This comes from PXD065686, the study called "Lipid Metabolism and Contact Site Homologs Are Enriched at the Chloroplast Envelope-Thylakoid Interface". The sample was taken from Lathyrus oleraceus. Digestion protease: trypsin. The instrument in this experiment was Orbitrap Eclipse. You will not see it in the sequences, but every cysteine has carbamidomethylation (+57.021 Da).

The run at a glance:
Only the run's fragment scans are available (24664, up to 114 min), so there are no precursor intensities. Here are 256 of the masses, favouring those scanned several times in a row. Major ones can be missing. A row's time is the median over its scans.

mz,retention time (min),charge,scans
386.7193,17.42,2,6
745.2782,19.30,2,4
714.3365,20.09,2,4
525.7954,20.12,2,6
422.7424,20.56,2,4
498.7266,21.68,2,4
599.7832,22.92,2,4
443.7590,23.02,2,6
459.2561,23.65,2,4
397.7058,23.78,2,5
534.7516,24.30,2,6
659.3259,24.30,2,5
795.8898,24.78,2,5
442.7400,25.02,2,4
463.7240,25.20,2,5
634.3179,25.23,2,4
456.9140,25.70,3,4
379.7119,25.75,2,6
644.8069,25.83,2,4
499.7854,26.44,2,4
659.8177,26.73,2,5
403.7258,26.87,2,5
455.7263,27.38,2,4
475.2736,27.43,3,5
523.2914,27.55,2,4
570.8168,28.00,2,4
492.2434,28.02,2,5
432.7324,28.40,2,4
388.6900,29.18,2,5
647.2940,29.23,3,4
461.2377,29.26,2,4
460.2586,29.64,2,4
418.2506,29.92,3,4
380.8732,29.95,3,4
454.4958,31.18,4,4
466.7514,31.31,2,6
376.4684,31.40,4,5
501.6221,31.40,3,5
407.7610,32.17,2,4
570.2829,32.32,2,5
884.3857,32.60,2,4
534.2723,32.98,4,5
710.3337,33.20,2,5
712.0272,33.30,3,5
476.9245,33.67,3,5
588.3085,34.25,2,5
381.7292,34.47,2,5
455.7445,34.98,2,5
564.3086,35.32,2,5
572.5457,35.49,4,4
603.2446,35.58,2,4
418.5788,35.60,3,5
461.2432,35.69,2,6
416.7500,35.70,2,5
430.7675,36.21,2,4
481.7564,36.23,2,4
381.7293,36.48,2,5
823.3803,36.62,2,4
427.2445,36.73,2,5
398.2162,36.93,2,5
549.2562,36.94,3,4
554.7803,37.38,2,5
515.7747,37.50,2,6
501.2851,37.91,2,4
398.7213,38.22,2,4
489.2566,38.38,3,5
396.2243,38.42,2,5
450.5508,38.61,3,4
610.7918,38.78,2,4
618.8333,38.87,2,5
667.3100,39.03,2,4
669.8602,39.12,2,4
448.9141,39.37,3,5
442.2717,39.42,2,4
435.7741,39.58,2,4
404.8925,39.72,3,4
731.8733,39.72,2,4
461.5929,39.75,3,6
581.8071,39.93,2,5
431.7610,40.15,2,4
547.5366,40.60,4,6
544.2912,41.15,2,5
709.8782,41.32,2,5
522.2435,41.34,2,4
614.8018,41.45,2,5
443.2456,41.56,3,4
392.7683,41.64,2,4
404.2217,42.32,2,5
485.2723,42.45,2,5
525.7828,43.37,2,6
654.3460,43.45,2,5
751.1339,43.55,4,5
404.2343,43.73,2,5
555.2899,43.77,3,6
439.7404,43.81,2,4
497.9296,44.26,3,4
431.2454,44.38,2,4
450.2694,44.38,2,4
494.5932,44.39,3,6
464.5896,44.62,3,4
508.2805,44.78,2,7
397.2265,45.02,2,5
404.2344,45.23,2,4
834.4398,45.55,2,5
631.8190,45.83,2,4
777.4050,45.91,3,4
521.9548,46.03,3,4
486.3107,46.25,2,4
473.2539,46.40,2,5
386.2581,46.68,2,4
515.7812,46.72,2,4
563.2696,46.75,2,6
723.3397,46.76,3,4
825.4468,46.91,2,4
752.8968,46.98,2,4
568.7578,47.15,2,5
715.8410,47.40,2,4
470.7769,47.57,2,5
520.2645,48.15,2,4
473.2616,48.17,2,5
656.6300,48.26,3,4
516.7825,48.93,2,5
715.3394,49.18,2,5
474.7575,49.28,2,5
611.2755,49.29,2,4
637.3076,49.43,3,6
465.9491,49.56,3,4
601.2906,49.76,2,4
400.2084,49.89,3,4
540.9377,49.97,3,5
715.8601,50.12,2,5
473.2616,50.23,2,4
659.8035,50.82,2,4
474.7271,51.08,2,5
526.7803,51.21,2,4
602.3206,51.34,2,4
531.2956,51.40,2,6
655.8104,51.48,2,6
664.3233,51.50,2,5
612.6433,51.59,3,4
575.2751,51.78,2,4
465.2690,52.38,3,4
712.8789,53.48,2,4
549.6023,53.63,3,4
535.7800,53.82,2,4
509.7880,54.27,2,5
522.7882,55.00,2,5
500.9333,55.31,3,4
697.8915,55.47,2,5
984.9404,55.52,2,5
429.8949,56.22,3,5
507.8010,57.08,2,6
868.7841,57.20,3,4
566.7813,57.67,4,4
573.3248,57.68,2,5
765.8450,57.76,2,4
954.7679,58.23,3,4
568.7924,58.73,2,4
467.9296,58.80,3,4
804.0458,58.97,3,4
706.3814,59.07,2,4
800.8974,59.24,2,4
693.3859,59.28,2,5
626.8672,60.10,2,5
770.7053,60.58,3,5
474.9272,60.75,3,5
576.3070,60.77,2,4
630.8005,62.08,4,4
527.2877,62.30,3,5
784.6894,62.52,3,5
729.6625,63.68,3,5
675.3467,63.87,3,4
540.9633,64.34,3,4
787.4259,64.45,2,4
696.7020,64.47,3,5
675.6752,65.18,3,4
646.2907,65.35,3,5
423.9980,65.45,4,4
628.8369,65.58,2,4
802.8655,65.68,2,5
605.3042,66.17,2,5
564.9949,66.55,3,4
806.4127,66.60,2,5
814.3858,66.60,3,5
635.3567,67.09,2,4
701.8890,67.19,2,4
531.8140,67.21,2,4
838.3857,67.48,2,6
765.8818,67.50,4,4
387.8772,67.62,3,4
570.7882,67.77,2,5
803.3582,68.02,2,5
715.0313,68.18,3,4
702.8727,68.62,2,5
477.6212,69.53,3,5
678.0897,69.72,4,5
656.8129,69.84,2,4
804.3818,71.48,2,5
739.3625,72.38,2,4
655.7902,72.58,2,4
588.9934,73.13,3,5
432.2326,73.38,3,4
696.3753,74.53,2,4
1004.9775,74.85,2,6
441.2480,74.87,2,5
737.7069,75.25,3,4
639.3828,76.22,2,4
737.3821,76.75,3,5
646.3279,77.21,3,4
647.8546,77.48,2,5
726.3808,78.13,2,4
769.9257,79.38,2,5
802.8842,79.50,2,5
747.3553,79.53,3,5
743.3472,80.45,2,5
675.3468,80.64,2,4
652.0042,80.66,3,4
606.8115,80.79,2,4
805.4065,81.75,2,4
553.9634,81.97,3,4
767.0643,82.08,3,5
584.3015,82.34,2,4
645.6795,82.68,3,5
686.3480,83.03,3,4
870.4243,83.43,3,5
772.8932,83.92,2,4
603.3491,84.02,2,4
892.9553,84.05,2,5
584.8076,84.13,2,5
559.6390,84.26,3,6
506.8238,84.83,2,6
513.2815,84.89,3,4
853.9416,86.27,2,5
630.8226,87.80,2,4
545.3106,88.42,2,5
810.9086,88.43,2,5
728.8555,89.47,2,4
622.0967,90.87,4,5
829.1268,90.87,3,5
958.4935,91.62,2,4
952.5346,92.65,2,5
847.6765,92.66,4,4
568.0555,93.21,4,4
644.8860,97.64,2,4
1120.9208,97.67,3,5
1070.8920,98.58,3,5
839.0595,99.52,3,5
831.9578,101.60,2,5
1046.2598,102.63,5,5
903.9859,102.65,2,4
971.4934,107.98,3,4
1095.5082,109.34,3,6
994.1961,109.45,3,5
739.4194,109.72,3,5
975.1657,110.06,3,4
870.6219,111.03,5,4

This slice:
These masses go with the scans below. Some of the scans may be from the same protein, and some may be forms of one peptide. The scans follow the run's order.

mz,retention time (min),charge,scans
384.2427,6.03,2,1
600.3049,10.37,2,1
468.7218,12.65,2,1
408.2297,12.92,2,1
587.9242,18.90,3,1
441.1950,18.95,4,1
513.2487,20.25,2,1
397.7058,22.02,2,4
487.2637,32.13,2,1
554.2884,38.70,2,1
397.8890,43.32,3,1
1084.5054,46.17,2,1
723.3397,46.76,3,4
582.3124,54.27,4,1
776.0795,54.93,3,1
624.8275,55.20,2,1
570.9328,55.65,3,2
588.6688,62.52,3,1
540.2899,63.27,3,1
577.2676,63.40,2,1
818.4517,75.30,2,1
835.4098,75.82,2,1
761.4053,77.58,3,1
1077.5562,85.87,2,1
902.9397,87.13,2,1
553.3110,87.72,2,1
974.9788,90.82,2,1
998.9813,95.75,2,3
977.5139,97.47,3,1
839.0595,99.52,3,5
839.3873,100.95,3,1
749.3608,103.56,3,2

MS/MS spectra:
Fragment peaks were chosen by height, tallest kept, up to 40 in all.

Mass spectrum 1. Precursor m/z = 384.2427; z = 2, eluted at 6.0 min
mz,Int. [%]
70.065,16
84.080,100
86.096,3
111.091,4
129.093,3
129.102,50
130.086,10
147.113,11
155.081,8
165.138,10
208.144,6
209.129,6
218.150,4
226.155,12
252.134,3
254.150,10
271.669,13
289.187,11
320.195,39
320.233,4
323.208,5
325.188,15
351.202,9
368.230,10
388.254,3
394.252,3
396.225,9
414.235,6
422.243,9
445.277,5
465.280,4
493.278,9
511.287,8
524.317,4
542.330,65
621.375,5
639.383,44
Peptide call: KPPGVAAK (0.99)
Source protein: PsbP domain-containing protein 3 (KIW84_050260, A0A9D4WJ57)
Annotation: 84.080 imm K-NH3, 542.330 y6, 129.102 y1-H2O, 639.383 y7, 320.195 y7(2+), 70.065 imm P, 325.188 internal PGVA, 271.669 y6(2+), 226.155 b2, 147.113 y1, 289.187 y3, 254.150 internal PGV, 130.086 y1-NH3, 396.225 internal PGVAA, 493.278 internal PPGVAA, 422.243 internal PPGVA, 351.202 internal PPGV, 155.081 internal PG, 208.144 b2-H2O, 209.129 b2-NH3, 445.277 y5, 323.208 b3, 621.375 b7, 218.150 y2, 388.254 y4, 252.134 internal PPG

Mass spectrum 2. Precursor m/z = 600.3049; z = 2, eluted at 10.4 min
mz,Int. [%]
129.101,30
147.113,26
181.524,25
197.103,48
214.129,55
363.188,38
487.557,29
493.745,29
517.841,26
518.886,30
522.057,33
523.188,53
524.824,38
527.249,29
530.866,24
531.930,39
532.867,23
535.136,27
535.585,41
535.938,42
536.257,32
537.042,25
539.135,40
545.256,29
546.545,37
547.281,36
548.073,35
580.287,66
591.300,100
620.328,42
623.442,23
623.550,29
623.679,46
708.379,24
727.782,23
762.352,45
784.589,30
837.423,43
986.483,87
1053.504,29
Peptide call: GRPPGDKESEK (0.99)
Source protein: Major facilitator superfamily (MFS) profile domain-containing protein (KIW84_075686, A0A9D4VW02)
Annotation: 591.300 parent-H2O(2+), 986.483 y9, 580.287 b6, 214.129 b2, 197.103 b2-NH3, 837.423 b8, 620.328 y5, 363.188 y3, 129.101 y1-H2O, 1053.504 b10, 493.745 y9(2+), 527.249 b10(2+), 147.113 y1, 708.379 b7

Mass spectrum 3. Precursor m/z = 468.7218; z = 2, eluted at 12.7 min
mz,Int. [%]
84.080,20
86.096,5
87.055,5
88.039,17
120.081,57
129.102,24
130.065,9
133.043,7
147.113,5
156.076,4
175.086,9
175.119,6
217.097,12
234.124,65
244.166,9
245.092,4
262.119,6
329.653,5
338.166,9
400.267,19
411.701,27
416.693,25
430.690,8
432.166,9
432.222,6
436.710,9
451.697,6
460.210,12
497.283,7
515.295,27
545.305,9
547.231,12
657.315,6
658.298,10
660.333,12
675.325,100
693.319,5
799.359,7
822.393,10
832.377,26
Peptide call: NFCDRPK (0.99)
Source protein: Chromophore lyase CRL, chloroplastic (KIW84_051812, A0A9D4WL17)
Annotation: 675.325 y5, 234.124 a2, 120.081 imm F, 411.701 y6(2+), 515.295 y4, 129.102 y1-H2O, 84.080 imm K-NH3, 400.267 y3, 88.039 imm D, 460.210 parent-NH3(2+), 822.393 y6, 658.298 y5-NH3, 338.166 y5(2+), 244.166 y2, 432.166 internal CDR, 497.283 y4-H2O, 133.043 imm C(cam), 262.119 b2, 657.315 y5-H2O, 147.113 y1, 329.653 y5-NH3(2+), 87.055 a1, 245.092 b2-NH3

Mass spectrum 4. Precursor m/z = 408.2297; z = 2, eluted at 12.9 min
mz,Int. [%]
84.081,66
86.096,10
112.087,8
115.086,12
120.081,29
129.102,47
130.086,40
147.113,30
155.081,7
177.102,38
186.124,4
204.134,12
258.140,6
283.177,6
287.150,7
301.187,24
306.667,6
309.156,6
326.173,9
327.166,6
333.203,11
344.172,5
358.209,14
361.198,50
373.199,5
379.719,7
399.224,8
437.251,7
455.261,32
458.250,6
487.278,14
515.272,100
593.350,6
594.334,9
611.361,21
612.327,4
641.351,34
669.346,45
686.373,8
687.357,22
Peptide call: GFRPGPGK (0.99)
Source protein: Biotin carboxylase (KIW84_070615, A0A9D4VGS8)
Annotation: 515.272 b5, 84.081 imm K-NH3, 361.198 b3, 129.102 y1-H2O, 669.346 b7, 130.086 y1-NH3, 177.102 a2, 641.351 a7, 455.261 y5, 147.113 y1, 120.081 imm F, 301.187 y3, 611.361 y6, 487.278 a5, 358.209 y4, 204.134 y2, 333.203 a3, 594.334 y6-NH3, 326.173 b7-H2O(2+), 399.224 parent-H2O(2+), 112.087 imm R-NH3, 155.081 internal PG, 379.719 y7(2+), 283.177 y3-H2O, 309.156 internal PGPG, 458.250 b4, 258.140 b5(2+), 306.667 b6(2+), 344.172 b3-NH3, 186.124 y2-H2O, 612.327 b6

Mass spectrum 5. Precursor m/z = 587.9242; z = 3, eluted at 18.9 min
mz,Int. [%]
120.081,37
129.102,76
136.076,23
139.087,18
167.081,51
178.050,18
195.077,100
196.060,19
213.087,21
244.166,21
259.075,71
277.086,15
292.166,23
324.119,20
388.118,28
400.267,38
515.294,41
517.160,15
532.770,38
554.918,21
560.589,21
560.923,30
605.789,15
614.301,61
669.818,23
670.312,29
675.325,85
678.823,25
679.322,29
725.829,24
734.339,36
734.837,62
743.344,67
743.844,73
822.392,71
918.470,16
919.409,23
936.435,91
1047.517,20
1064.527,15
Compared with scan 3, this peptide measures about 825.32 Da heavier. Recurring here: scan 3's y2, y3, y4, y5 and y6.
Peptide call: EM(+15.99)EEYKNFCDRPK (0.99)
Source protein: Chromophore lyase CRL, chloroplastic (KIW84_051812, A0A9D4WL17)
Annotation: 936.435 y7, 675.325 y5, 129.102 y1-H2O, 743.844 y11(2+) iso1, 259.075 b2-H2O, 822.392 y6, 743.344 y11(2+), 734.837 y11-NH3(2+), 614.301 y9(2+), 515.294 y4, 532.770 y8(2+), 400.267 y3, 120.081 imm F, 734.339 y11-H2O(2+), 679.322 y10(2+) iso1, 670.312 y10-NH3(2+), 388.118 b3-H2O, 678.823 y10(2+), 919.409 y7-NH3, 136.076 imm Y, 292.166 internal YK, 669.818 y10-H2O(2+), 213.087 b2-CH4SO, 244.166 y2, 517.160 b4-H2O, 1064.527 y8, 277.086 b2, 605.789 y9-NH3(2+)

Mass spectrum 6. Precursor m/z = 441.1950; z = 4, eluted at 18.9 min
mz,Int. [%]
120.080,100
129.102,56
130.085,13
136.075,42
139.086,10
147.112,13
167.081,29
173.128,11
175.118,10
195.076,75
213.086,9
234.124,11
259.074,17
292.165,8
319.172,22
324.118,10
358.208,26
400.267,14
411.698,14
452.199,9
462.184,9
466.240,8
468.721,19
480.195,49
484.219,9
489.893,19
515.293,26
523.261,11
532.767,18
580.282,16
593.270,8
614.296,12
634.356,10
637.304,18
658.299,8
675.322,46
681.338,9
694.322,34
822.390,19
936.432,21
The same neutral mass as scan 5, in a different charge state and at about the same time. The peaks in common include scan 5's y3, y4, y5, y6, y7, y8(2+) and y9(2+).
Peptide call: EM(+15.99)EEYKNFCDRPK (0.99)
Source protein: Chromophore lyase CRL, chloroplastic (KIW84_051812, A0A9D4WL17)
Annotation: 120.080 imm F, 129.102 y1-H2O, 675.322 y5, 136.075 imm Y, 515.293 y4, 936.432 y7, 822.390 y6, 468.721 y7(2+), 532.767 y8(2+), 259.074 b2-H2O, 400.267 y3, 411.698 y6(2+), 130.085 y1-NH3, 147.112 y1, 614.296 y9(2+), 213.086 b2-CH4SO, 658.299 y5-NH3, 292.165 internal YK

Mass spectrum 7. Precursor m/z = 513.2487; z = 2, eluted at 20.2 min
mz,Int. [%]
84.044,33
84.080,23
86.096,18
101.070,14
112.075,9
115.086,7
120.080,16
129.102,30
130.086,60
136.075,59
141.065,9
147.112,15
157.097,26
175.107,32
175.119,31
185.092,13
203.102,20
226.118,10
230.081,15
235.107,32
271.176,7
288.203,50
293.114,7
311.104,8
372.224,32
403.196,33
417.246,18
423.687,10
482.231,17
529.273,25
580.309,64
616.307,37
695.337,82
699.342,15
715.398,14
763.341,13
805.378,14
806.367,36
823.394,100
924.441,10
Peptide call: TTQDYEIR (0.99)
Source protein: SOUL heme-binding family protein (KIW84_076631, A0A9D4VYD1)
Annotation: 823.394 y6, 695.337 y5, 580.309 y4, 136.075 imm Y, 288.203 y2, 806.367 y6-NH3, 84.044 imm E-H2O, 403.196 y6-H2O(2+), 175.107 a2, 175.119 y1, 203.102 b2, 417.246 y3, 86.096 imm L/I, 101.070 imm Q, 805.378 y6-H2O, 185.092 b2-H2O, 924.441 y7, 271.176 y2-NH3, 293.114 internal YE

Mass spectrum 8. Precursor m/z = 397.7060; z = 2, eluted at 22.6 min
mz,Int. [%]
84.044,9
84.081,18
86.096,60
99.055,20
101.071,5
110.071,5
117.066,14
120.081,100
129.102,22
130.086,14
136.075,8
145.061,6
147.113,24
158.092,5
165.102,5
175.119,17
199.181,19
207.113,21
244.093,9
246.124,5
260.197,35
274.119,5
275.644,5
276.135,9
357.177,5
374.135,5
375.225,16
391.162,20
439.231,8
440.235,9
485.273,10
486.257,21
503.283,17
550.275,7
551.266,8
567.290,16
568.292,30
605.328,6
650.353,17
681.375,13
Peptide call: GSFQDLK (0.99)
Source protein: Major facilitator superfamily (MFS) profile domain-containing protein (KIW84_075686, A0A9D4VW02)
Annotation: 120.081 imm F, 86.096 imm L/I, 260.197 y2, 147.113 y1, 129.102 y1-H2O, 486.257 y4-NH3, 391.162 internal FQD, 84.081 imm K-NH3, 650.353 y5, 503.283 y4, 375.225 y3, 117.066 a2, 130.086 y1-NH3, 485.273 y4-H2O, 84.044 imm Q-NH3, 276.135 internal FQ, 244.093 internal QD, 145.061 b2, 274.119 b3-H2O, 101.071 imm Q, 357.177 internal QDL

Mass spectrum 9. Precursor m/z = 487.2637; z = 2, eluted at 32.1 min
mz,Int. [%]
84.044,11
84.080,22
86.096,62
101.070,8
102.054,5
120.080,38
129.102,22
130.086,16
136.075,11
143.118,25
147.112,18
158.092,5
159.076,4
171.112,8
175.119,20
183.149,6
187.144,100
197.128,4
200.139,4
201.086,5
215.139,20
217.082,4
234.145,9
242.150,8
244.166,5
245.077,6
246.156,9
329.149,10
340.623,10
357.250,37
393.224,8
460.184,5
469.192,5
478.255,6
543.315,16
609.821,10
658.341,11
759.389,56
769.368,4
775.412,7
Peptide call: TLTDGEPLK (0.99)
Source protein: 16S rRNA (cytosine(967)-C(5))-methyltransferase (KIW84_020182, A0A9D4Y5N2)
Annotation: 187.144 a2, 86.096 imm L/I, 759.389 y7, 357.250 y3, 84.080 imm K-NH3, 129.102 y1-H2O, 215.139 b2, 147.112 y1, 543.315 y5, 130.086 y1-NH3, 84.044 imm E-H2O, 658.341 y6, 478.255 parent-H2O(2+), 102.054 imm E, 217.082 internal TD, 197.128 b2-H2O

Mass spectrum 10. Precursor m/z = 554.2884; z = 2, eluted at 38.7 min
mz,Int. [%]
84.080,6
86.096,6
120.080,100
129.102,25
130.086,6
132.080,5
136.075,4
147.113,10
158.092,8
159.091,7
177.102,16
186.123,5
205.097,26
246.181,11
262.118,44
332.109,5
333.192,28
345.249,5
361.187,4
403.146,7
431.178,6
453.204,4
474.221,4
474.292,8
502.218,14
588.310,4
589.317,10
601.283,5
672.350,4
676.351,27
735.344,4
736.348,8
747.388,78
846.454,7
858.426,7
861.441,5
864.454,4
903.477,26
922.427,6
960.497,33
Peptide call: FGGVASDEVVK (0.99)
Source protein: SOUL heme-binding family protein (KIW84_076631, A0A9D4VYD1)
Annotation: 120.080 imm F, 747.388 y7, 262.118 b3, 960.497 y10, 333.192 a4, 676.351 y6, 903.477 y9, 205.097 b2, 129.102 y1-H2O, 177.102 a2, 246.181 y2, 147.113 y1, 589.317 y5, 474.292 y4, 846.454 y8, 403.146 internal ASDE, 431.178 internal SDEV, 130.086 y1-NH3, 84.080 imm K-NH3, 332.109 internal SDE, 345.249 y3, 361.187 b4

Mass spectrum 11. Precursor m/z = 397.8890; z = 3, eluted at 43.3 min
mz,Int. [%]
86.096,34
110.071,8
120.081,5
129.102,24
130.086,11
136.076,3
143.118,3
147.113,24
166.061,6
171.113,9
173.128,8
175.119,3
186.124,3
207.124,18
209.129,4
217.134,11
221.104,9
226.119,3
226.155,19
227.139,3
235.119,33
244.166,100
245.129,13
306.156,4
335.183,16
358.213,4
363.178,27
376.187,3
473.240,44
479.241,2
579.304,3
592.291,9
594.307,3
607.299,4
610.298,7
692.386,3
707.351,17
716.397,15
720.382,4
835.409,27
Peptide call: IGAPHPFIDPK (0.99)
Source protein: Protein PLASTID TRANSCRIPTIONALLY ACTIVE 12 (KIW84_015143, A0A9D5H068)
Annotation: 244.166 y2, 473.240 internal PFID, 86.096 imm L/I, 363.178 internal GAPH, 129.102 y1-H2O, 147.113 y1, 226.155 y2-H2O, 707.351 internal PHPFID, 716.397 y6, 130.086 y1-NH3, 171.113 b2, 110.071 imm H, 120.081 imm F, 358.213 internal PFI, 720.382 b7, 306.156 internal APH, 376.187 internal FID, 227.139 y2-NH3, 143.118 a2, 226.119 internal GAP, 692.386 a7, 479.241 internal PHPF

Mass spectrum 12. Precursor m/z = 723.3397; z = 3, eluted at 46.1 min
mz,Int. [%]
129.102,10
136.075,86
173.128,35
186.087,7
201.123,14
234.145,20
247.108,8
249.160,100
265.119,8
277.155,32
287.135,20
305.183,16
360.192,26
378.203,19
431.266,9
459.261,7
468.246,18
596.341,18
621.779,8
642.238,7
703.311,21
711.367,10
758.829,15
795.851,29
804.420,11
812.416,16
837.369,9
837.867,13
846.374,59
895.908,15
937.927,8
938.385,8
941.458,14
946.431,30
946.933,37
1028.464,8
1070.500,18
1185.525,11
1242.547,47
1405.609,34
Peptide call: LYTVTGQYGDEETDKYASK (0.99)
Source protein: PsbP domain-containing protein 3 (KIW84_050260, A0A9D4WJ57)
Annotation: 249.160 a2, 136.075 imm Y, 846.374 y15(2+), 1242.547 y11, 946.933 y17(2+) iso1, 173.128 internal TV-CO, 1405.609 y12, 277.155 b2, 946.431 y17(2+), 795.851 y14(2+), 360.192 b3-H2O, 703.311 y12(2+), 287.135 internal TGQ, 234.145 y2, 378.203 b3, 596.341 y5, 468.246 y4, 1070.500 y9, 305.183 y3, 812.416 y7, 895.908 y16(2+), 758.829 y13-NH3(2+), 941.458 y8, 201.123 internal TV, 837.867 y15-NH3(2+), 1185.525 y10, 129.102 y1-H2O, 711.367 y6, 837.369 y15-H2O(2+), 247.108 internal YT-H2O, 937.927 y17-NH3(2+), 621.779 y11(2+), 265.119 internal YT, 459.261 b4-H2O, 186.087 internal GQ

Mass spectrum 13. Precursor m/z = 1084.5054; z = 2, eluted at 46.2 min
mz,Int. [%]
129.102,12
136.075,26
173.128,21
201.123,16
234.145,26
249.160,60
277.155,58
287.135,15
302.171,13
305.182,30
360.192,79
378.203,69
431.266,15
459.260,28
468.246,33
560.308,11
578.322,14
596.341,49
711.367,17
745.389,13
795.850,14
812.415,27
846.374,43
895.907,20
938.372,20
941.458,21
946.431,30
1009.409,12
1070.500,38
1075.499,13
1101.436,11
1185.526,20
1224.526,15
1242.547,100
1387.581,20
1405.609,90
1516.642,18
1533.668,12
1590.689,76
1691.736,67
Same neutral mass as scan 12, in a different charge state and at about the same time. The peaks in common include scan 12's y9, y10, y11, y12, y14(2+), y15(2+), y16(2+) and y17(2+).
Peptide call: LYTVTGQYGDEETDKYASK (0.99)
Source protein: PsbP domain-containing protein 3 (KIW84_050260, A0A9D4WJ57)
Annotation: 1242.547 y11, 1405.609 y12, 360.192 b3-H2O, 1590.689 y14, 378.203 b3, 1691.736 y15, 249.160 a2, 277.155 b2, 596.341 y5, 846.374 y15(2+), 1070.500 y9, 468.246 y4, 946.431 y17(2+), 305.182 y3, 459.260 b4-H2O, 812.415 y7, 234.145 y2, 136.075 imm Y, 941.458 y8, 173.128 internal TV-CO, 895.907 y16(2+), 1185.526 y10, 1516.642 y13-NH3, 711.367 y6, 201.123 internal TV, 287.135 internal TGQ, 578.322 b5, 795.850 y14(2+), 302.171 internal TVT, 1075.499 parent-H2O(2+), 745.389 b7-H2O, 129.102 y1-H2O, 1533.668 y13, 560.308 b5-H2O

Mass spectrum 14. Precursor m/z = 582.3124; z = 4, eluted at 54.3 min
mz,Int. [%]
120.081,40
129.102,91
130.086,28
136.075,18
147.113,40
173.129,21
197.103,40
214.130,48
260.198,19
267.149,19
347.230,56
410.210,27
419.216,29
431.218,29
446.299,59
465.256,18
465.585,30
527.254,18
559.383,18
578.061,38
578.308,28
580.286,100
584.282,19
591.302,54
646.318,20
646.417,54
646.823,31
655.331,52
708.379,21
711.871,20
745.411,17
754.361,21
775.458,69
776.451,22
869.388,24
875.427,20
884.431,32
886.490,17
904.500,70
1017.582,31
Against scan 2, this peptide measures about 1126.63 Da heavier. Recurring here: that scan's b2, b6, b7, b10(2+) and y1.
Peptide call: GRPPGDKESEKQIEESIVSLK (0.99)
Source protein: Major facilitator superfamily (MFS) profile domain-containing protein (KIW84_075686, A0A9D4VW02)
Annotation: 580.286 b6, 129.102 y1-H2O, 904.500 y8, 775.458 y7, 446.299 y4, 347.230 y3, 591.302 b11(2+), 646.417 y6, 655.331 b12(2+), 214.130 b2, 147.113 y1, 197.103 b2-NH3, 578.061 parent-NH3(4+), 884.431 b16(2+), 646.823 b12-NH3(2+), 1017.582 y9, 419.216 b8(2+), 130.086 y1-NH3, 578.308 parent-NH3(4+) iso1, 410.210 b8-H2O(2+), 708.379 b7, 875.427 b16-H2O(2+), 646.318 b12-H2O(2+), 711.871 b13(2+), 260.198 y2, 465.256 b5, 527.254 b10(2+), 559.383 y5, 745.411 y13(2+), 886.490 y8-H2O

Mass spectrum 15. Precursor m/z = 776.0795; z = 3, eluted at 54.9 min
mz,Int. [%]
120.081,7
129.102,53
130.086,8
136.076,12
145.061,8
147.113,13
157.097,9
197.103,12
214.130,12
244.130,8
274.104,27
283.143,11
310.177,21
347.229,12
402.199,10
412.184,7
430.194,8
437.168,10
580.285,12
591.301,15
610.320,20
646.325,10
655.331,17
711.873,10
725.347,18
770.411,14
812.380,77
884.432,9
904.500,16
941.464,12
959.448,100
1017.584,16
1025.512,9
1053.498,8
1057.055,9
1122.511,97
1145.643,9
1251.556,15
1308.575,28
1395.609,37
Same neutral mass as scan 14, in a different charge state. Shared peaks include that scan's b11(2+), b12(2+), b13(2+), b16(2+), y1, y3, y8 and y9.
Peptide call: GRPPGDKESEKQIEESIVSLK (0.90)
Source protein: Major facilitator superfamily (MFS) profile domain-containing protein (KIW84_075686, A0A9D4VW02)
Annotation: 129.102 y1-H2O, 655.331 b12(2+), 904.500 y8, 1017.584 y9, 591.301 b11(2+), 770.411 parent-NH3(3+), 147.113 y1, 580.285 b6, 347.229 y3, 214.130 b2, 197.103 b2-NH3, 711.873 b13(2+), 646.325 b12-H2O(2+), 884.432 b16(2+), 1025.512 b19-NH3(2+), 1145.643 y10, 1057.055 y19(2+), 1053.498 b10, 130.086 y1-NH3
Likely interfering peptide: GVSGEYFSDSNVYK (2+, m/z 776.35): 157.097 b2, 244.130 b3, 310.177 y2, 430.194 b5, 610.320 y5, 725.347 y6, 812.380 y7, 959.448 y8, 1122.511 y9, 1251.556 y10, 1308.575 y11, 1395.609 y12

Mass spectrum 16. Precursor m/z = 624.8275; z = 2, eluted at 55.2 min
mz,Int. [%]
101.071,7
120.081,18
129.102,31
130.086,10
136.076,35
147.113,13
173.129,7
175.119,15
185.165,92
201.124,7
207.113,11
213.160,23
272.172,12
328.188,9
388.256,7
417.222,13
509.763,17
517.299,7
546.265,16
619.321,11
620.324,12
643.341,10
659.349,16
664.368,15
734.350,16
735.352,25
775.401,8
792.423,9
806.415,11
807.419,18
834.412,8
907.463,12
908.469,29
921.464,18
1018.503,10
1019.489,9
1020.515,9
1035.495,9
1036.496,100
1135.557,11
Peptide call: LVDEQFEQLK (0.99)
Source protein: Lysine--tRNA ligase (KIW84_046315, A0A9D5AY10)
Annotation: 1036.496 y8, 185.165 a2, 129.102 y1-H2O, 213.160 b2, 921.464 y7, 120.081 imm F, 664.368 y5, 147.113 y1, 1135.557 y9, 130.086 y1-NH3, 792.423 y6, 328.188 b3, 775.401 y6-NH3, 388.256 y3, 517.299 y4, 101.071 imm Q

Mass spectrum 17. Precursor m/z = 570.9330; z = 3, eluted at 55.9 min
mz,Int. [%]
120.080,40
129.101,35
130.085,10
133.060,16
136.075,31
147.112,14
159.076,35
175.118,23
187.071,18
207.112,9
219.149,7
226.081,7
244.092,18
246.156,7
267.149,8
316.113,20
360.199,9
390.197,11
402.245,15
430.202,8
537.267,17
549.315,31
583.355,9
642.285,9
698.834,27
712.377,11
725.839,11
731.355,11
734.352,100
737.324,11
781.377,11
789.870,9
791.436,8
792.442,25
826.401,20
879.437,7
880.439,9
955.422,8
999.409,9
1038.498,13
Peptide call: DQASRDPDNYFNIR (0.99)
Source protein: Chromophore lyase CRL, chloroplastic (KIW84_051812, A0A9D4WL17)
Annotation: 734.352 y12(2+), 120.080 imm F, 159.076 internal AS, 549.315 y4, 136.075 imm Y, 698.834 y11(2+), 175.118 y1, 244.092 b2, 402.245 y3, 1038.498 y8, 725.839 y12-NH3(2+), 712.377 y5, 789.870 y13-NH3(2+), 999.409 b9, 430.202 internal ASRD, 226.081 b2-H2O

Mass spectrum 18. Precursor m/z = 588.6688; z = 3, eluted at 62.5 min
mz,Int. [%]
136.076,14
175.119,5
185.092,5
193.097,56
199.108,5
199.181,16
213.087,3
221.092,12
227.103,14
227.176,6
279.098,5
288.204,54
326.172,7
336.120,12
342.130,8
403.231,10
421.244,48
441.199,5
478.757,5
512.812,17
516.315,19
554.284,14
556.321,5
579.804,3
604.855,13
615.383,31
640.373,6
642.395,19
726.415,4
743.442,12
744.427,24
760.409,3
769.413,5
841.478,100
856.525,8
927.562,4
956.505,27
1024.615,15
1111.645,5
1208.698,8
Peptide call: LLEEAPSPALTPELRK (0.99)
Source protein: Biotin carboxylase (KIW84_070615, A0A9D4VGS8)
Annotation: 642.395 y5, 512.812 y9(2+), 199.181 a2, 1024.615 y9, 604.855 y11(2+), 743.442 y6, 1208.698 y11, 856.525 y7, 227.176 b2, 640.373 y12(2+), 769.413 y14(2+), 556.321 y10(2+), 1111.645 y10, 927.562 y8, 726.415 y6-NH3, 760.409 y14-H2O(2+)
Likely interfering peptide: GYDPEVIDIR (2+, m/z 588.80): 175.119 y1, 221.092 b2, 288.204 y2, 336.120 b3, 403.231 y3, 516.315 y4, 615.383 y5, 744.427 y6, 841.478 y7, 956.505 y8

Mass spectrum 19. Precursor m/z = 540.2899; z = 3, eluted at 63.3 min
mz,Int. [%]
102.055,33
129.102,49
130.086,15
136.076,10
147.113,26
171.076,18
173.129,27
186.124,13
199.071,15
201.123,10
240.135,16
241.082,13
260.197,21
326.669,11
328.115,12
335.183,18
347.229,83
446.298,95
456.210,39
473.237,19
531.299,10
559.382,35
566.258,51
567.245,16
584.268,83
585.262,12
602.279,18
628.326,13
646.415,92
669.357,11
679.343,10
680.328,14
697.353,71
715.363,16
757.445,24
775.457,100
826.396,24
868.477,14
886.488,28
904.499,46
Compared with scan 15, this peptide measures about 707.37 Da lighter. The peaks in common include scan 15's y1, y3 and y8.
Peptide call: ESEKQIEESIVSLK (0.99)
Source protein: Major facilitator superfamily (MFS) profile domain-containing protein (KIW84_075686, A0A9D4VW02)
Annotation: 775.457 y7, 446.298 y4, 646.415 y6, 347.229 y3, 584.268 b5-H2O, 697.353 b6-H2O, 129.102 y1-H2O, 904.499 y8, 456.210 b4-H2O, 559.382 y5, 102.055 a1, 886.488 y8-H2O, 173.129 internal SI-CO, 147.113 y1, 757.445 y7-H2O, 826.396 b7-H2O, 260.197 y2, 473.237 internal SEKQ, 602.279 b5, 715.363 b6, 199.071 b2-H2O, 130.086 y1-NH3, 328.115 b3-H2O, 201.123 internal SI

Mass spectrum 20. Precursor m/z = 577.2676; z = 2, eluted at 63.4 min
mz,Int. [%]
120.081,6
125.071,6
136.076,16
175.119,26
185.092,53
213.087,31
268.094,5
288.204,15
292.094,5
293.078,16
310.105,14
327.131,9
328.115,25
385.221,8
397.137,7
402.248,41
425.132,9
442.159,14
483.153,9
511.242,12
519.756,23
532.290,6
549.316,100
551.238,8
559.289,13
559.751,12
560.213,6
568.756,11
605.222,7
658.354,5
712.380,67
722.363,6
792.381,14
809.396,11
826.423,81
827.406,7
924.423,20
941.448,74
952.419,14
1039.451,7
Against scan 17, the neutral mass is about 557.26 Da lighter. Shared peaks include scan 17's y1, y3, y4 and y5. Shifted by that mass: scan 17's b9 to 442.159 (b4 here).
Peptide call: DPDNYFNIR (0.99)
Source protein: Chromophore lyase CRL, chloroplastic (KIW84_051812, A0A9D4WL17)
Annotation: 549.316 y4, 826.423 y6, 941.448 y7, 712.380 y5, 185.092 a2, 402.248 y3, 213.087 b2, 175.119 y1, 328.115 b3, 519.756 y8(2+), 924.423 y7-NH3, 136.076 imm Y, 288.204 y2, 310.105 b3-H2O, 442.159 b4, 511.242 y8-NH3(2+), 568.756 parent-NH3(2+), 809.396 y6-NH3, 327.131 internal PDN, 425.132 b4-NH3, 385.221 y3-NH3, 605.222 b5, 120.081 imm F, 532.290 y4-NH3

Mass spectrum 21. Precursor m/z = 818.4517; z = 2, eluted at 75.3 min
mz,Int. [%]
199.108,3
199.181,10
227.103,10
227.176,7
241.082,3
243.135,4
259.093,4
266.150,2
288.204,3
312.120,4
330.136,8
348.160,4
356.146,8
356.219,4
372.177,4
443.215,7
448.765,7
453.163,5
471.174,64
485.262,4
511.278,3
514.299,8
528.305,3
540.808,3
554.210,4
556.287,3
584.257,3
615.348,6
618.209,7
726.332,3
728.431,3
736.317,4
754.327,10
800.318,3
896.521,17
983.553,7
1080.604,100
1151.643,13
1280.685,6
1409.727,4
Against scan 18, this peptide measures about 128.10 Da lighter. Shared peaks include scan 18's b2. Moved by the same mass, divided by the ion's charge: scan 18's y5 to 514.299 (y4 here), y6 to 615.348 (y5 here), y7 to 728.431 (y6 here), y9 to 896.521 (y8 here), y9(2+) to 448.765 (y8(2+) here).
Peptide call: LLEEAPSPALTPELR (0.99)
Source protein: Biotin carboxylase (KIW84_070615, A0A9D4VGS8)
Annotation: 1080.604 y10, 896.521 y8, 1151.643 y11, 199.181 a2, 227.103 internal PE, 514.299 y4, 443.215 internal LEEA, 227.176 b2, 448.765 y8(2+), 983.553 y9, 615.348 y5, 1280.685 y12, 259.093 internal EE, 356.219 b3, 243.135 internal LE, 1409.727 y13, 372.177 internal LEE, 485.262 b4, 199.108 internal TP, 288.204 y2, 728.431 y6, 540.808 y10(2+), 241.082 internal EE-H2O

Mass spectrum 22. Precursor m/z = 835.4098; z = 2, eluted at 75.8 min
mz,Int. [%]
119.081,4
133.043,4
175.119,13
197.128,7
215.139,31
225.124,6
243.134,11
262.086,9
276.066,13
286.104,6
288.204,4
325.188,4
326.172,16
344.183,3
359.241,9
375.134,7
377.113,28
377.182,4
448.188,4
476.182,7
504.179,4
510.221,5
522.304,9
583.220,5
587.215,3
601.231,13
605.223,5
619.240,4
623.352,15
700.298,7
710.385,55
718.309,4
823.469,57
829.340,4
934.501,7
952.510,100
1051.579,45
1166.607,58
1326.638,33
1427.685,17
Peptide call: ELTCDVELSTYAIR (0.99)
Source protein: Chromophore lyase CRL, chloroplastic (KIW84_051812, A0A9D4WL17)
Annotation: 952.510 y8, 1166.607 y10, 823.469 y7, 710.385 y6, 1051.579 y9, 1326.638 y11, 215.139 a2, 377.113 internal TCD, 1427.685 y12, 326.172 b3-H2O, 623.352 y5, 601.231 b5-H2O, 276.066 internal CD, 175.119 y1, 243.134 b2, 359.241 y3, 522.304 y4, 262.086 internal TC, 934.501 y8-H2O, 375.134 internal CDV, 700.298 b6-H2O, 476.182 internal TCDV, 225.124 b2-H2O, 288.204 y2, 718.309 b6, 504.179 internal CDVE, 829.340 b7-H2O, 619.240 b5, 133.043 imm C(cam), 344.183 b3

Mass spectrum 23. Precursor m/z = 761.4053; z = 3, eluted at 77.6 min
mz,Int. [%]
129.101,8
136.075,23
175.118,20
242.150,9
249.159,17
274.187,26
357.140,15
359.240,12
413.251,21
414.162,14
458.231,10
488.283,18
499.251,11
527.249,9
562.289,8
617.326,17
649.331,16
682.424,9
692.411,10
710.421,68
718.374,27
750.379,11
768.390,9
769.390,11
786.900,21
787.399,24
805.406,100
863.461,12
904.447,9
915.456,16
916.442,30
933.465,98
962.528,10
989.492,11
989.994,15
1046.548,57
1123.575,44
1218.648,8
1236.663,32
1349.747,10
Peptide call: KANVPTVPGSDGLLQSTEEAIR (0.99)
Source protein: Biotin carboxylase (KIW84_070615, A0A9D4VGS8)
Annotation: 805.406 y7, 933.465 y8, 710.421 b7, 1046.548 y9, 1123.575 b12, 1236.663 b13, 916.442 y8-NH3, 718.374 y6, 787.399 y7-H2O, 413.251 b4, 786.900 y15(2+), 175.118 y1, 488.283 y4, 617.326 y5, 915.456 y8-H2O, 989.994 b20-NH3(2+) iso1, 357.140 internal PGSD, 414.162 internal PGSDG, 359.240 y3, 989.492 b20-NH3(2+), 458.231 y8-H2O(2+), 692.411 b7-H2O, 1349.747 b14, 242.150 internal LQ, 682.424 a7, 527.249 internal PGSDGL, 562.289 b12(2+), 1218.648 b13-H2O

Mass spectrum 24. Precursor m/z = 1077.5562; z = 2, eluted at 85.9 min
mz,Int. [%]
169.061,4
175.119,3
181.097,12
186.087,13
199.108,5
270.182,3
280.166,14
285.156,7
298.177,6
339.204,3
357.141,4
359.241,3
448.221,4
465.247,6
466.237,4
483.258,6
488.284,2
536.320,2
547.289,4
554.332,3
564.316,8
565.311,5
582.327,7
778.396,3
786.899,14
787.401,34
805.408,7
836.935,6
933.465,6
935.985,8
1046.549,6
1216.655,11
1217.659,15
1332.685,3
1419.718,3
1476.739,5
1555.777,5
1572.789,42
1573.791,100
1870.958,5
Against scan 23, the neutral mass is about 128.10 Da lighter. Recurring here: scan 23's y1, y3, y4, y7, y8, y9 and y15(2+). Shifted by that mass: scan 23's b4 to 285.156 (b3 here), b7 to 582.327 (b6 here).
Peptide call: ANVPTVPGSDGLLQSTEEAIR (0.99)
Source protein: Biotin carboxylase (KIW84_070615, A0A9D4VGS8)
Annotation: 1572.789 y15, 787.401 y7-H2O, 1217.659 y11 iso1, 280.166 internal VPT-H2O, 786.899 y15(2+), 186.087 b2, 181.097 internal PT-H2O, 1216.655 y11, 564.316 b6-H2O, 285.156 b3, 582.327 b6, 805.408 y7, 1046.549 y9, 483.258 b5, 465.247 b5-H2O, 298.177 internal VPT, 933.465 y8, 199.108 internal PT, 357.141 internal PGSD, 169.061 b2-NH3, 554.332 a6, 175.119 y1, 1332.685 b14-NH3, 359.241 y3, 1419.718 b15-NH3, 488.284 y4

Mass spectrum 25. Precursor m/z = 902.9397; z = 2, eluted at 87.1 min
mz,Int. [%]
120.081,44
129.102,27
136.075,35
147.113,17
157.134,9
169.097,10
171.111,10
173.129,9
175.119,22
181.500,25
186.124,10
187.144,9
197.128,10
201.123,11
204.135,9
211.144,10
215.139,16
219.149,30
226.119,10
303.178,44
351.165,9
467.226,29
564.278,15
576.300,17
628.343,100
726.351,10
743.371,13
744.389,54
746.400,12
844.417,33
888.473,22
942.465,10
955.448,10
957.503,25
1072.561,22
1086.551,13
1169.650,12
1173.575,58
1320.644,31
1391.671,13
Peptide call: ELGNAFSELTDPIDQR (0.99)
Source protein: Lysine--tRNA ligase (KIW84_046315, A0A9D5AY10)
Annotation: 628.343 y5, 1173.575 y10, 120.081 imm F, 303.178 y2, 844.417 y7, 1320.644 y11, 467.226 b5-H2O, 957.503 y8, 175.119 y1, 215.139 a2, 743.371 y6, 1086.551 y9, 1391.671 y12, 171.111 internal LG, 211.144 internal PI

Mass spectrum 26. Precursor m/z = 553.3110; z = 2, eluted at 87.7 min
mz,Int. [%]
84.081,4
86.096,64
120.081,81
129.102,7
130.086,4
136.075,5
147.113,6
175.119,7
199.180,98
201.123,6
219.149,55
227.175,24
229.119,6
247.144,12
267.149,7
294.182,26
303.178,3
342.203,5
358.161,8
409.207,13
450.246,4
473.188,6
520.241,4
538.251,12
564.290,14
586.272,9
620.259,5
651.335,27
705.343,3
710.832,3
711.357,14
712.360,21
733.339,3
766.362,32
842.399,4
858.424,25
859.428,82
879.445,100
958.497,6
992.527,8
Peptide call: LILDIEDFK (0.99)
Source protein: Biotin carboxylase (KIW84_070615, A0A9D4VGS8)
Annotation: 879.445 y7, 199.180 a2, 120.081 imm F, 86.096 imm L/I, 766.362 y6, 651.335 y5, 294.182 y2, 227.175 b2, 409.207 y3, 538.251 y4, 992.527 y8, 358.161 internal DIE, 129.102 y1-H2O, 147.113 y1, 229.119 internal LD, 201.123 internal LD-CO, 473.188 internal DIED, 342.203 internal ILD, 520.241 y4-H2O, 84.081 imm K-NH3, 130.086 y1-NH3
Likely interfering peptide: FVFFNFQR (2+, m/z 552.79): 175.119 y1, 247.144 b2, 303.178 y2, 450.246 y3, 564.290 y4, 711.357 y5, 858.424 y6

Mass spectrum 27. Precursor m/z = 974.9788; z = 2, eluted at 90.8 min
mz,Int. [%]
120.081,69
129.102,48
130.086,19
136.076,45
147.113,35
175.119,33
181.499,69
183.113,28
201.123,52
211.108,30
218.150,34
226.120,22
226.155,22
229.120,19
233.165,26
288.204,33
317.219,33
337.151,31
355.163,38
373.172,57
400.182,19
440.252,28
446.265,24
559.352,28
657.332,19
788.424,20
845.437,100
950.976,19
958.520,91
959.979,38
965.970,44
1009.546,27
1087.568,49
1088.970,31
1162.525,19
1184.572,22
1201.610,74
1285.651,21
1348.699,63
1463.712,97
Peptide call: EVSGIDFNELGNDLEVAK (0.99)
Source protein: Lysine--tRNA ligase (KIW84_046315, A0A9D5AY10)
Annotation: 845.437 y8, 1463.712 y13, 958.520 y9, 1201.610 y11, 120.081 imm F, 1348.699 y12, 373.172 b4, 201.123 a2, 1087.568 y10, 129.102 y1-H2O, 965.970 parent-H2O(2+), 355.163 b4-H2O, 147.113 y1, 218.150 y2, 317.219 y3, 211.108 b2-H2O, 559.352 y5, 446.265 y4, 1184.572 y11-NH3, 788.424 y7, 229.120 b2, 400.182 internal LGND, 130.086 y1-NH3

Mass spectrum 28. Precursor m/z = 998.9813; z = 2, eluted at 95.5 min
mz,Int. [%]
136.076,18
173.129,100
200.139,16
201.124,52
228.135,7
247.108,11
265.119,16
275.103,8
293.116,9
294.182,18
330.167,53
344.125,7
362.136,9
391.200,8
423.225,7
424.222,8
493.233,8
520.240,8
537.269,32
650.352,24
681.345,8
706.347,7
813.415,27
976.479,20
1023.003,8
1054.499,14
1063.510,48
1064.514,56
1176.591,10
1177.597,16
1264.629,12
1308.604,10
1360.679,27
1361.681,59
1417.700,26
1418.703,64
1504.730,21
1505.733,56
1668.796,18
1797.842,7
Peptide call: TVEYSGPSLSYYINEFK (0.99)
Source protein: Uncharacterized protein (KIW84_056192, A0A9D4WYN2)
Annotation: 173.129 a2, 1064.514 y8 iso1, 330.167 b3, 201.124 b2, 1063.510 y8, 537.269 y4, 1360.679 y11, 813.415 y6, 1417.700 y12, 650.352 y5, 1504.730 y13, 976.479 y7, 294.182 y2, 136.076 imm Y, 200.139 internal IN-CO, 265.119 internal EY-CO, 1176.591 y9, 293.116 internal EY, 493.233 b4, 391.200 internal YIN, 275.103 internal EY-H2O, 520.240 y4-NH3, 228.135 internal IN, 423.225 y3

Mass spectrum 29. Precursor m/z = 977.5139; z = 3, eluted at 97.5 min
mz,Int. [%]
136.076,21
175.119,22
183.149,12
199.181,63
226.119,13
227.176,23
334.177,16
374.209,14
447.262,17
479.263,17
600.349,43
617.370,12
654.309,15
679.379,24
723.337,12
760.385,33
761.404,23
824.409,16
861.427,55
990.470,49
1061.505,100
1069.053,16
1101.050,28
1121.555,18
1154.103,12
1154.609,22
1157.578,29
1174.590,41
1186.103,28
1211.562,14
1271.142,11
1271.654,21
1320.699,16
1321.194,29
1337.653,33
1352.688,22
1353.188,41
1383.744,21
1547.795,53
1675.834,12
Peptide call: LIYGLGIGLAM(+15.99)HGAPLYIAETCPSQIR (0.99)
Source protein: Major facilitator superfamily (MFS) profile domain-containing protein (KIW84_075686, A0A9D4VW02)
Annotation: 1061.505 y9, 199.181 a2, 861.427 y7, 1547.795 y13, 990.470 y8, 600.349 y5, 1174.590 y10, 1353.188 y25(2+) iso1, 760.385 y6, 1337.653 y11, 1101.050 y20(2+), 1186.103 y22(2+), 227.176 b2, 1352.688 y25(2+), 175.119 y1, 1154.609 y22-CH4SO(2+) iso1, 1383.744 b14, 1271.654 y24(2+) iso1, 136.076 imm Y, 447.262 b4, 334.177 internal IYG, 1069.053 y20-CH4SO(2+), 374.209 internal PLY, 226.119 internal GAP, 1154.103 y22-CH4SO(2+), 617.370 b6, 1271.142 y24(2+)

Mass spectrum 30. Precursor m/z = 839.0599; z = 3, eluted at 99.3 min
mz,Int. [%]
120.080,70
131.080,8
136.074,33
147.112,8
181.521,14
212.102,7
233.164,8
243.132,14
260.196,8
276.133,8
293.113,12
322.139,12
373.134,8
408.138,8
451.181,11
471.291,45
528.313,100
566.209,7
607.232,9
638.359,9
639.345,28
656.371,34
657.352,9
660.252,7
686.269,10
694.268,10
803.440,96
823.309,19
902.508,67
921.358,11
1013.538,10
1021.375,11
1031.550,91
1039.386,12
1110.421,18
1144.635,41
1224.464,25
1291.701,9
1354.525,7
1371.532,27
Peptide call: SAYEDQESEANFLEVFQGPNLK (0.99)
Source protein: Major facilitator superfamily (MFS) profile domain-containing protein (KIW84_075686, A0A9D4VW02)
Annotation: 528.313 y5, 803.440 y7, 1031.550 y9, 120.080 imm F, 902.508 y8, 471.291 y4, 1144.635 y10, 656.371 y6, 136.074 imm Y, 639.345 y6-NH3, 1371.532 b12, 1224.464 b11, 823.309 b7, 1110.421 b10, 243.132 internal LE, 1039.386 b9, 322.139 b3, 293.113 internal YE, 1021.375 b9-H2O, 451.181 b4, 694.268 b6, 1013.538 y9-H2O, 1291.701 y11, 408.138 internal YED, 147.112 y1, 276.133 internal FQ, 373.134 internal EDQ, 131.080 a2, 260.196 y2, 566.209 b5, 212.102 internal PN

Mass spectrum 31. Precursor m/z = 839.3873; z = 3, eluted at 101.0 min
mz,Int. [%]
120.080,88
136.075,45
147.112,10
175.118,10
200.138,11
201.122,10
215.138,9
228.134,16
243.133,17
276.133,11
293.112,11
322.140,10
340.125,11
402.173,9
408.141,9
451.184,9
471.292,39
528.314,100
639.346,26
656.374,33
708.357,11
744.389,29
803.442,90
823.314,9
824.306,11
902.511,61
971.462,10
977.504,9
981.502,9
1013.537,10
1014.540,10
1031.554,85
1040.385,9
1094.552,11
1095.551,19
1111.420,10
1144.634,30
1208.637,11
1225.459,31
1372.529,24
Compared with scan 30, the neutral mass is about 0.98 Da heavier. The peaks in common include scan 30's y1, y4, y5, y6, y7, y8, y9 and y10. Shifted by that mass: that scan's b11 to 1225.459, b12 to 1372.529.
Peptide call: SAYEDQESEAN(+0.98)FLEVFQGPNLK (0.60); or SAYEDQ(+0.98)ESEANFLEVFQGPNLK (0.30)
Source protein: Major facilitator superfamily (MFS) profile domain-containing protein (KIW84_075686, A0A9D4VW02)
Annotation (best match): 528.314 y5, 803.442 y7, 120.080 imm F, 1031.554 y9, 902.511 y8, 136.075 imm Y, 471.292 y4, 656.374 y6, 1225.459 b11, 1144.634 y10, 639.346 y6-NH3, 1372.529 b12, 243.133 internal LE, 228.134 internal NL, 200.138 internal NL-CO, 276.133 internal FQ, 293.112 internal YE, 147.112 y1, 1014.540 y9-NH3, 1013.537 y9-H2O, 322.140 b3, 823.314 b7, 215.138 internal LE-CO, 451.184 b4, 408.141 internal YED

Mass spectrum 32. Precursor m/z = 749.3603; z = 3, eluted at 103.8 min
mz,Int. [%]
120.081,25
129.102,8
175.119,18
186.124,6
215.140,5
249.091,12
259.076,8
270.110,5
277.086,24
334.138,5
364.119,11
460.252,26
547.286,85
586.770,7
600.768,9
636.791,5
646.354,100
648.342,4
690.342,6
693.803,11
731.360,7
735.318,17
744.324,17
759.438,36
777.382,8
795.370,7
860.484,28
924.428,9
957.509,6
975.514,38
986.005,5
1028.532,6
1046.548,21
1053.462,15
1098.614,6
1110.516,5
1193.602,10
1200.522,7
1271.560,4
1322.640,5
Peptide call: M(+15.99)ESFGKVEEFADTLVSGLDR (0.99)
Source protein: PsbP domain-containing protein 3 (KIW84_050260, A0A9D4WJ57)
Annotation: 646.354 y6, 547.286 y5, 975.514 y9, 759.438 y7, 860.484 y8, 460.252 y4, 120.081 imm F, 277.086 b2, 1046.548 y10, 175.119 y1, 735.318 b13-H2O(2+), 744.324 b13(2+), 1053.462 b9, 249.091 a2, 693.803 b12(2+), 364.119 b3, 600.768 b10(2+), 259.076 b2-H2O, 1200.522 b10, 795.370 b7, 186.124 internal GK, 1028.532 y10-H2O, 957.509 y9-H2O, 215.140 internal TL, 334.138 internal FAD, 1271.560 b11

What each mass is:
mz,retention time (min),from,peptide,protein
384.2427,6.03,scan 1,KPPGVAAK,PsbP domain-containing protein 3 (A0A9D4WJ57)
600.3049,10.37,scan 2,GRPPGDKESEK,Major facilitator superfamily (MFS) profile domain-containing protein (A0A9D4VW02)
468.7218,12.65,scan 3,NFCDRPK,"Chromophore lyase CRL, chloroplastic (A0A9D4WL17)"
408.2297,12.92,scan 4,GFRPGPGK,Biotin carboxylase (A0A9D4VGS8)
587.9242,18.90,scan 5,EM(+15.99)EEYKNFCDRPK,"Chromophore lyase CRL, chloroplastic (A0A9D4WL17)"
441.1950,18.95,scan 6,EM(+15.99)EEYKNFCDRPK,"Chromophore lyase CRL, chloroplastic (A0A9D4WL17)"
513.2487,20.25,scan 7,TTQDYEIR,SOUL heme-binding family protein (A0A9D4VYD1)
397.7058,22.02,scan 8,GSFQDLK,Major facilitator superfamily (MFS) profile domain-containing protein (A0A9D4VW02)
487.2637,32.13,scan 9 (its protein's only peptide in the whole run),TLTDGEPLK,16S rRNA (cytosine(967)-C(5))-methyltransferase (A0A9D4Y5N2) (rests on one peptide)
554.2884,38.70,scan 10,FGGVASDEVVK,SOUL heme-binding family protein (A0A9D4VYD1)
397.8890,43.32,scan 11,IGAPHPFIDPK,Protein PLASTID TRANSCRIPTIONALLY ACTIVE 12 (A0A9D5H068)
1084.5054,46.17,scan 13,LYTVTGQYGDEETDKYASK,PsbP domain-containing protein 3 (A0A9D4WJ57)
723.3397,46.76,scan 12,LYTVTGQYGDEETDKYASK,PsbP domain-containing protein 3 (A0A9D4WJ57)
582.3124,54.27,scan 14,GRPPGDKESEKQIEESIVSLK,Major facilitator superfamily (MFS) profile domain-containing protein (A0A9D4VW02)
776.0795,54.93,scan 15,GRPPGDKESEKQIEESIVSLK,Major facilitator superfamily (MFS) profile domain-containing protein (A0A9D4VW02)
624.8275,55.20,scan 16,LVDEQFEQLK,Lysine--tRNA ligase (A0A9D5AY10)
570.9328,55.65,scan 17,DQASRDPDNYFNIR,"Chromophore lyase CRL, chloroplastic (A0A9D4WL17)"
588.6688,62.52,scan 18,LLEEAPSPALTPELRK,Biotin carboxylase (A0A9D4VGS8)
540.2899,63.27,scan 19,ESEKQIEESIVSLK,Major facilitator superfamily (MFS) profile domain-containing protein (A0A9D4VW02)
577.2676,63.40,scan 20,DPDNYFNIR,"Chromophore lyase CRL, chloroplastic (A0A9D4WL17)"
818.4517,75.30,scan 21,LLEEAPSPALTPELR,Biotin carboxylase (A0A9D4VGS8)
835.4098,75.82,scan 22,ELTCDVELSTYAIR,"Chromophore lyase CRL, chloroplastic (A0A9D4WL17)"
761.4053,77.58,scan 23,KANVPTVPGSDGLLQSTEEAIR,Biotin carboxylase (A0A9D4VGS8)
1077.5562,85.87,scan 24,ANVPTVPGSDGLLQSTEEAIR,Biotin carboxylase (A0A9D4VGS8)
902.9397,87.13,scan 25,ELGNAFSELTDPIDQR,Lysine--tRNA ligase (A0A9D5AY10)
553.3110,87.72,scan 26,LILDIEDFK,Biotin carboxylase (A0A9D4VGS8)
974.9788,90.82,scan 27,EVSGIDFNELGNDLEVAK,Lysine--tRNA ligase (A0A9D5AY10)
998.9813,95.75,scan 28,TVEYSGPSLSYYINEFK,Uncharacterized protein (A0A9D4WYN2)
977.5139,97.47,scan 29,LIYGLGIGLAM(+15.99)HGAPLYIAETCPSQIR,Major facilitator superfamily (MFS) profile domain-containing protein (A0A9D4VW02)
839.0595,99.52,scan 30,SAYEDQESEANFLEVFQGPNLK,Major facilitator superfamily (MFS) profile domain-containing protein (A0A9D4VW02)
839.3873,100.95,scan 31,SAYEDQESEAN(+0.98)FLEVFQGPNLK (site uncertain),Major facilitator superfamily (MFS) profile domain-containing protein (A0A9D4VW02)
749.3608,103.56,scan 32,M(+15.99)ESFGKVEEFADTLVSGLDR,PsbP domain-containing protein 3 (A0A9D4WJ57)

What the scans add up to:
- Scans 1, 12, 13 and 32: 3 peptides of PsbP domain-containing protein 3 (KIW84_050260, A0A9D4WJ57). These scans cover residues 141-160, 164-171 and 213-231 of its 243 residues.
- Scans 2, 8, 14, 15, 19, 29, 30 and 31: 6 peptides of Major facilitator superfamily (MFS) profile domain-containing protein (KIW84_075686, A0A9D4VW02). These scans cover residues 197-223, 292-298 and 310-352 of its 552 residues.
- Scans 3, 5, 6, 17, 20 and 22: 5 peptides of Chromophore lyase CRL, chloroplastic (KIW84_051812, A0A9D4WL17). These scans cover residues 56-69 and 112-138 of its 261 residues.
- Scans 4, 18, 21, 23, 24 and 26: 6 peptides of Biotin carboxylase (KIW84_070615, A0A9D4VGS8). These scans cover residues 197-218, 310-325, 419-426 and 496-504 of its 554 residues.
- Scans 7 and 10: 2 peptides of SOUL heme-binding family protein (KIW84_076631, A0A9D4VYD1). These scans cover residues 50-57 and 172-182 of its 227 residues.
- Scans 16, 25 and 27: 3 peptides of Lysine--tRNA ligase (KIW84_046315, A0A9D5AY10). These scans cover residues 155-164, 386-403 and 482-497 of its 584 residues.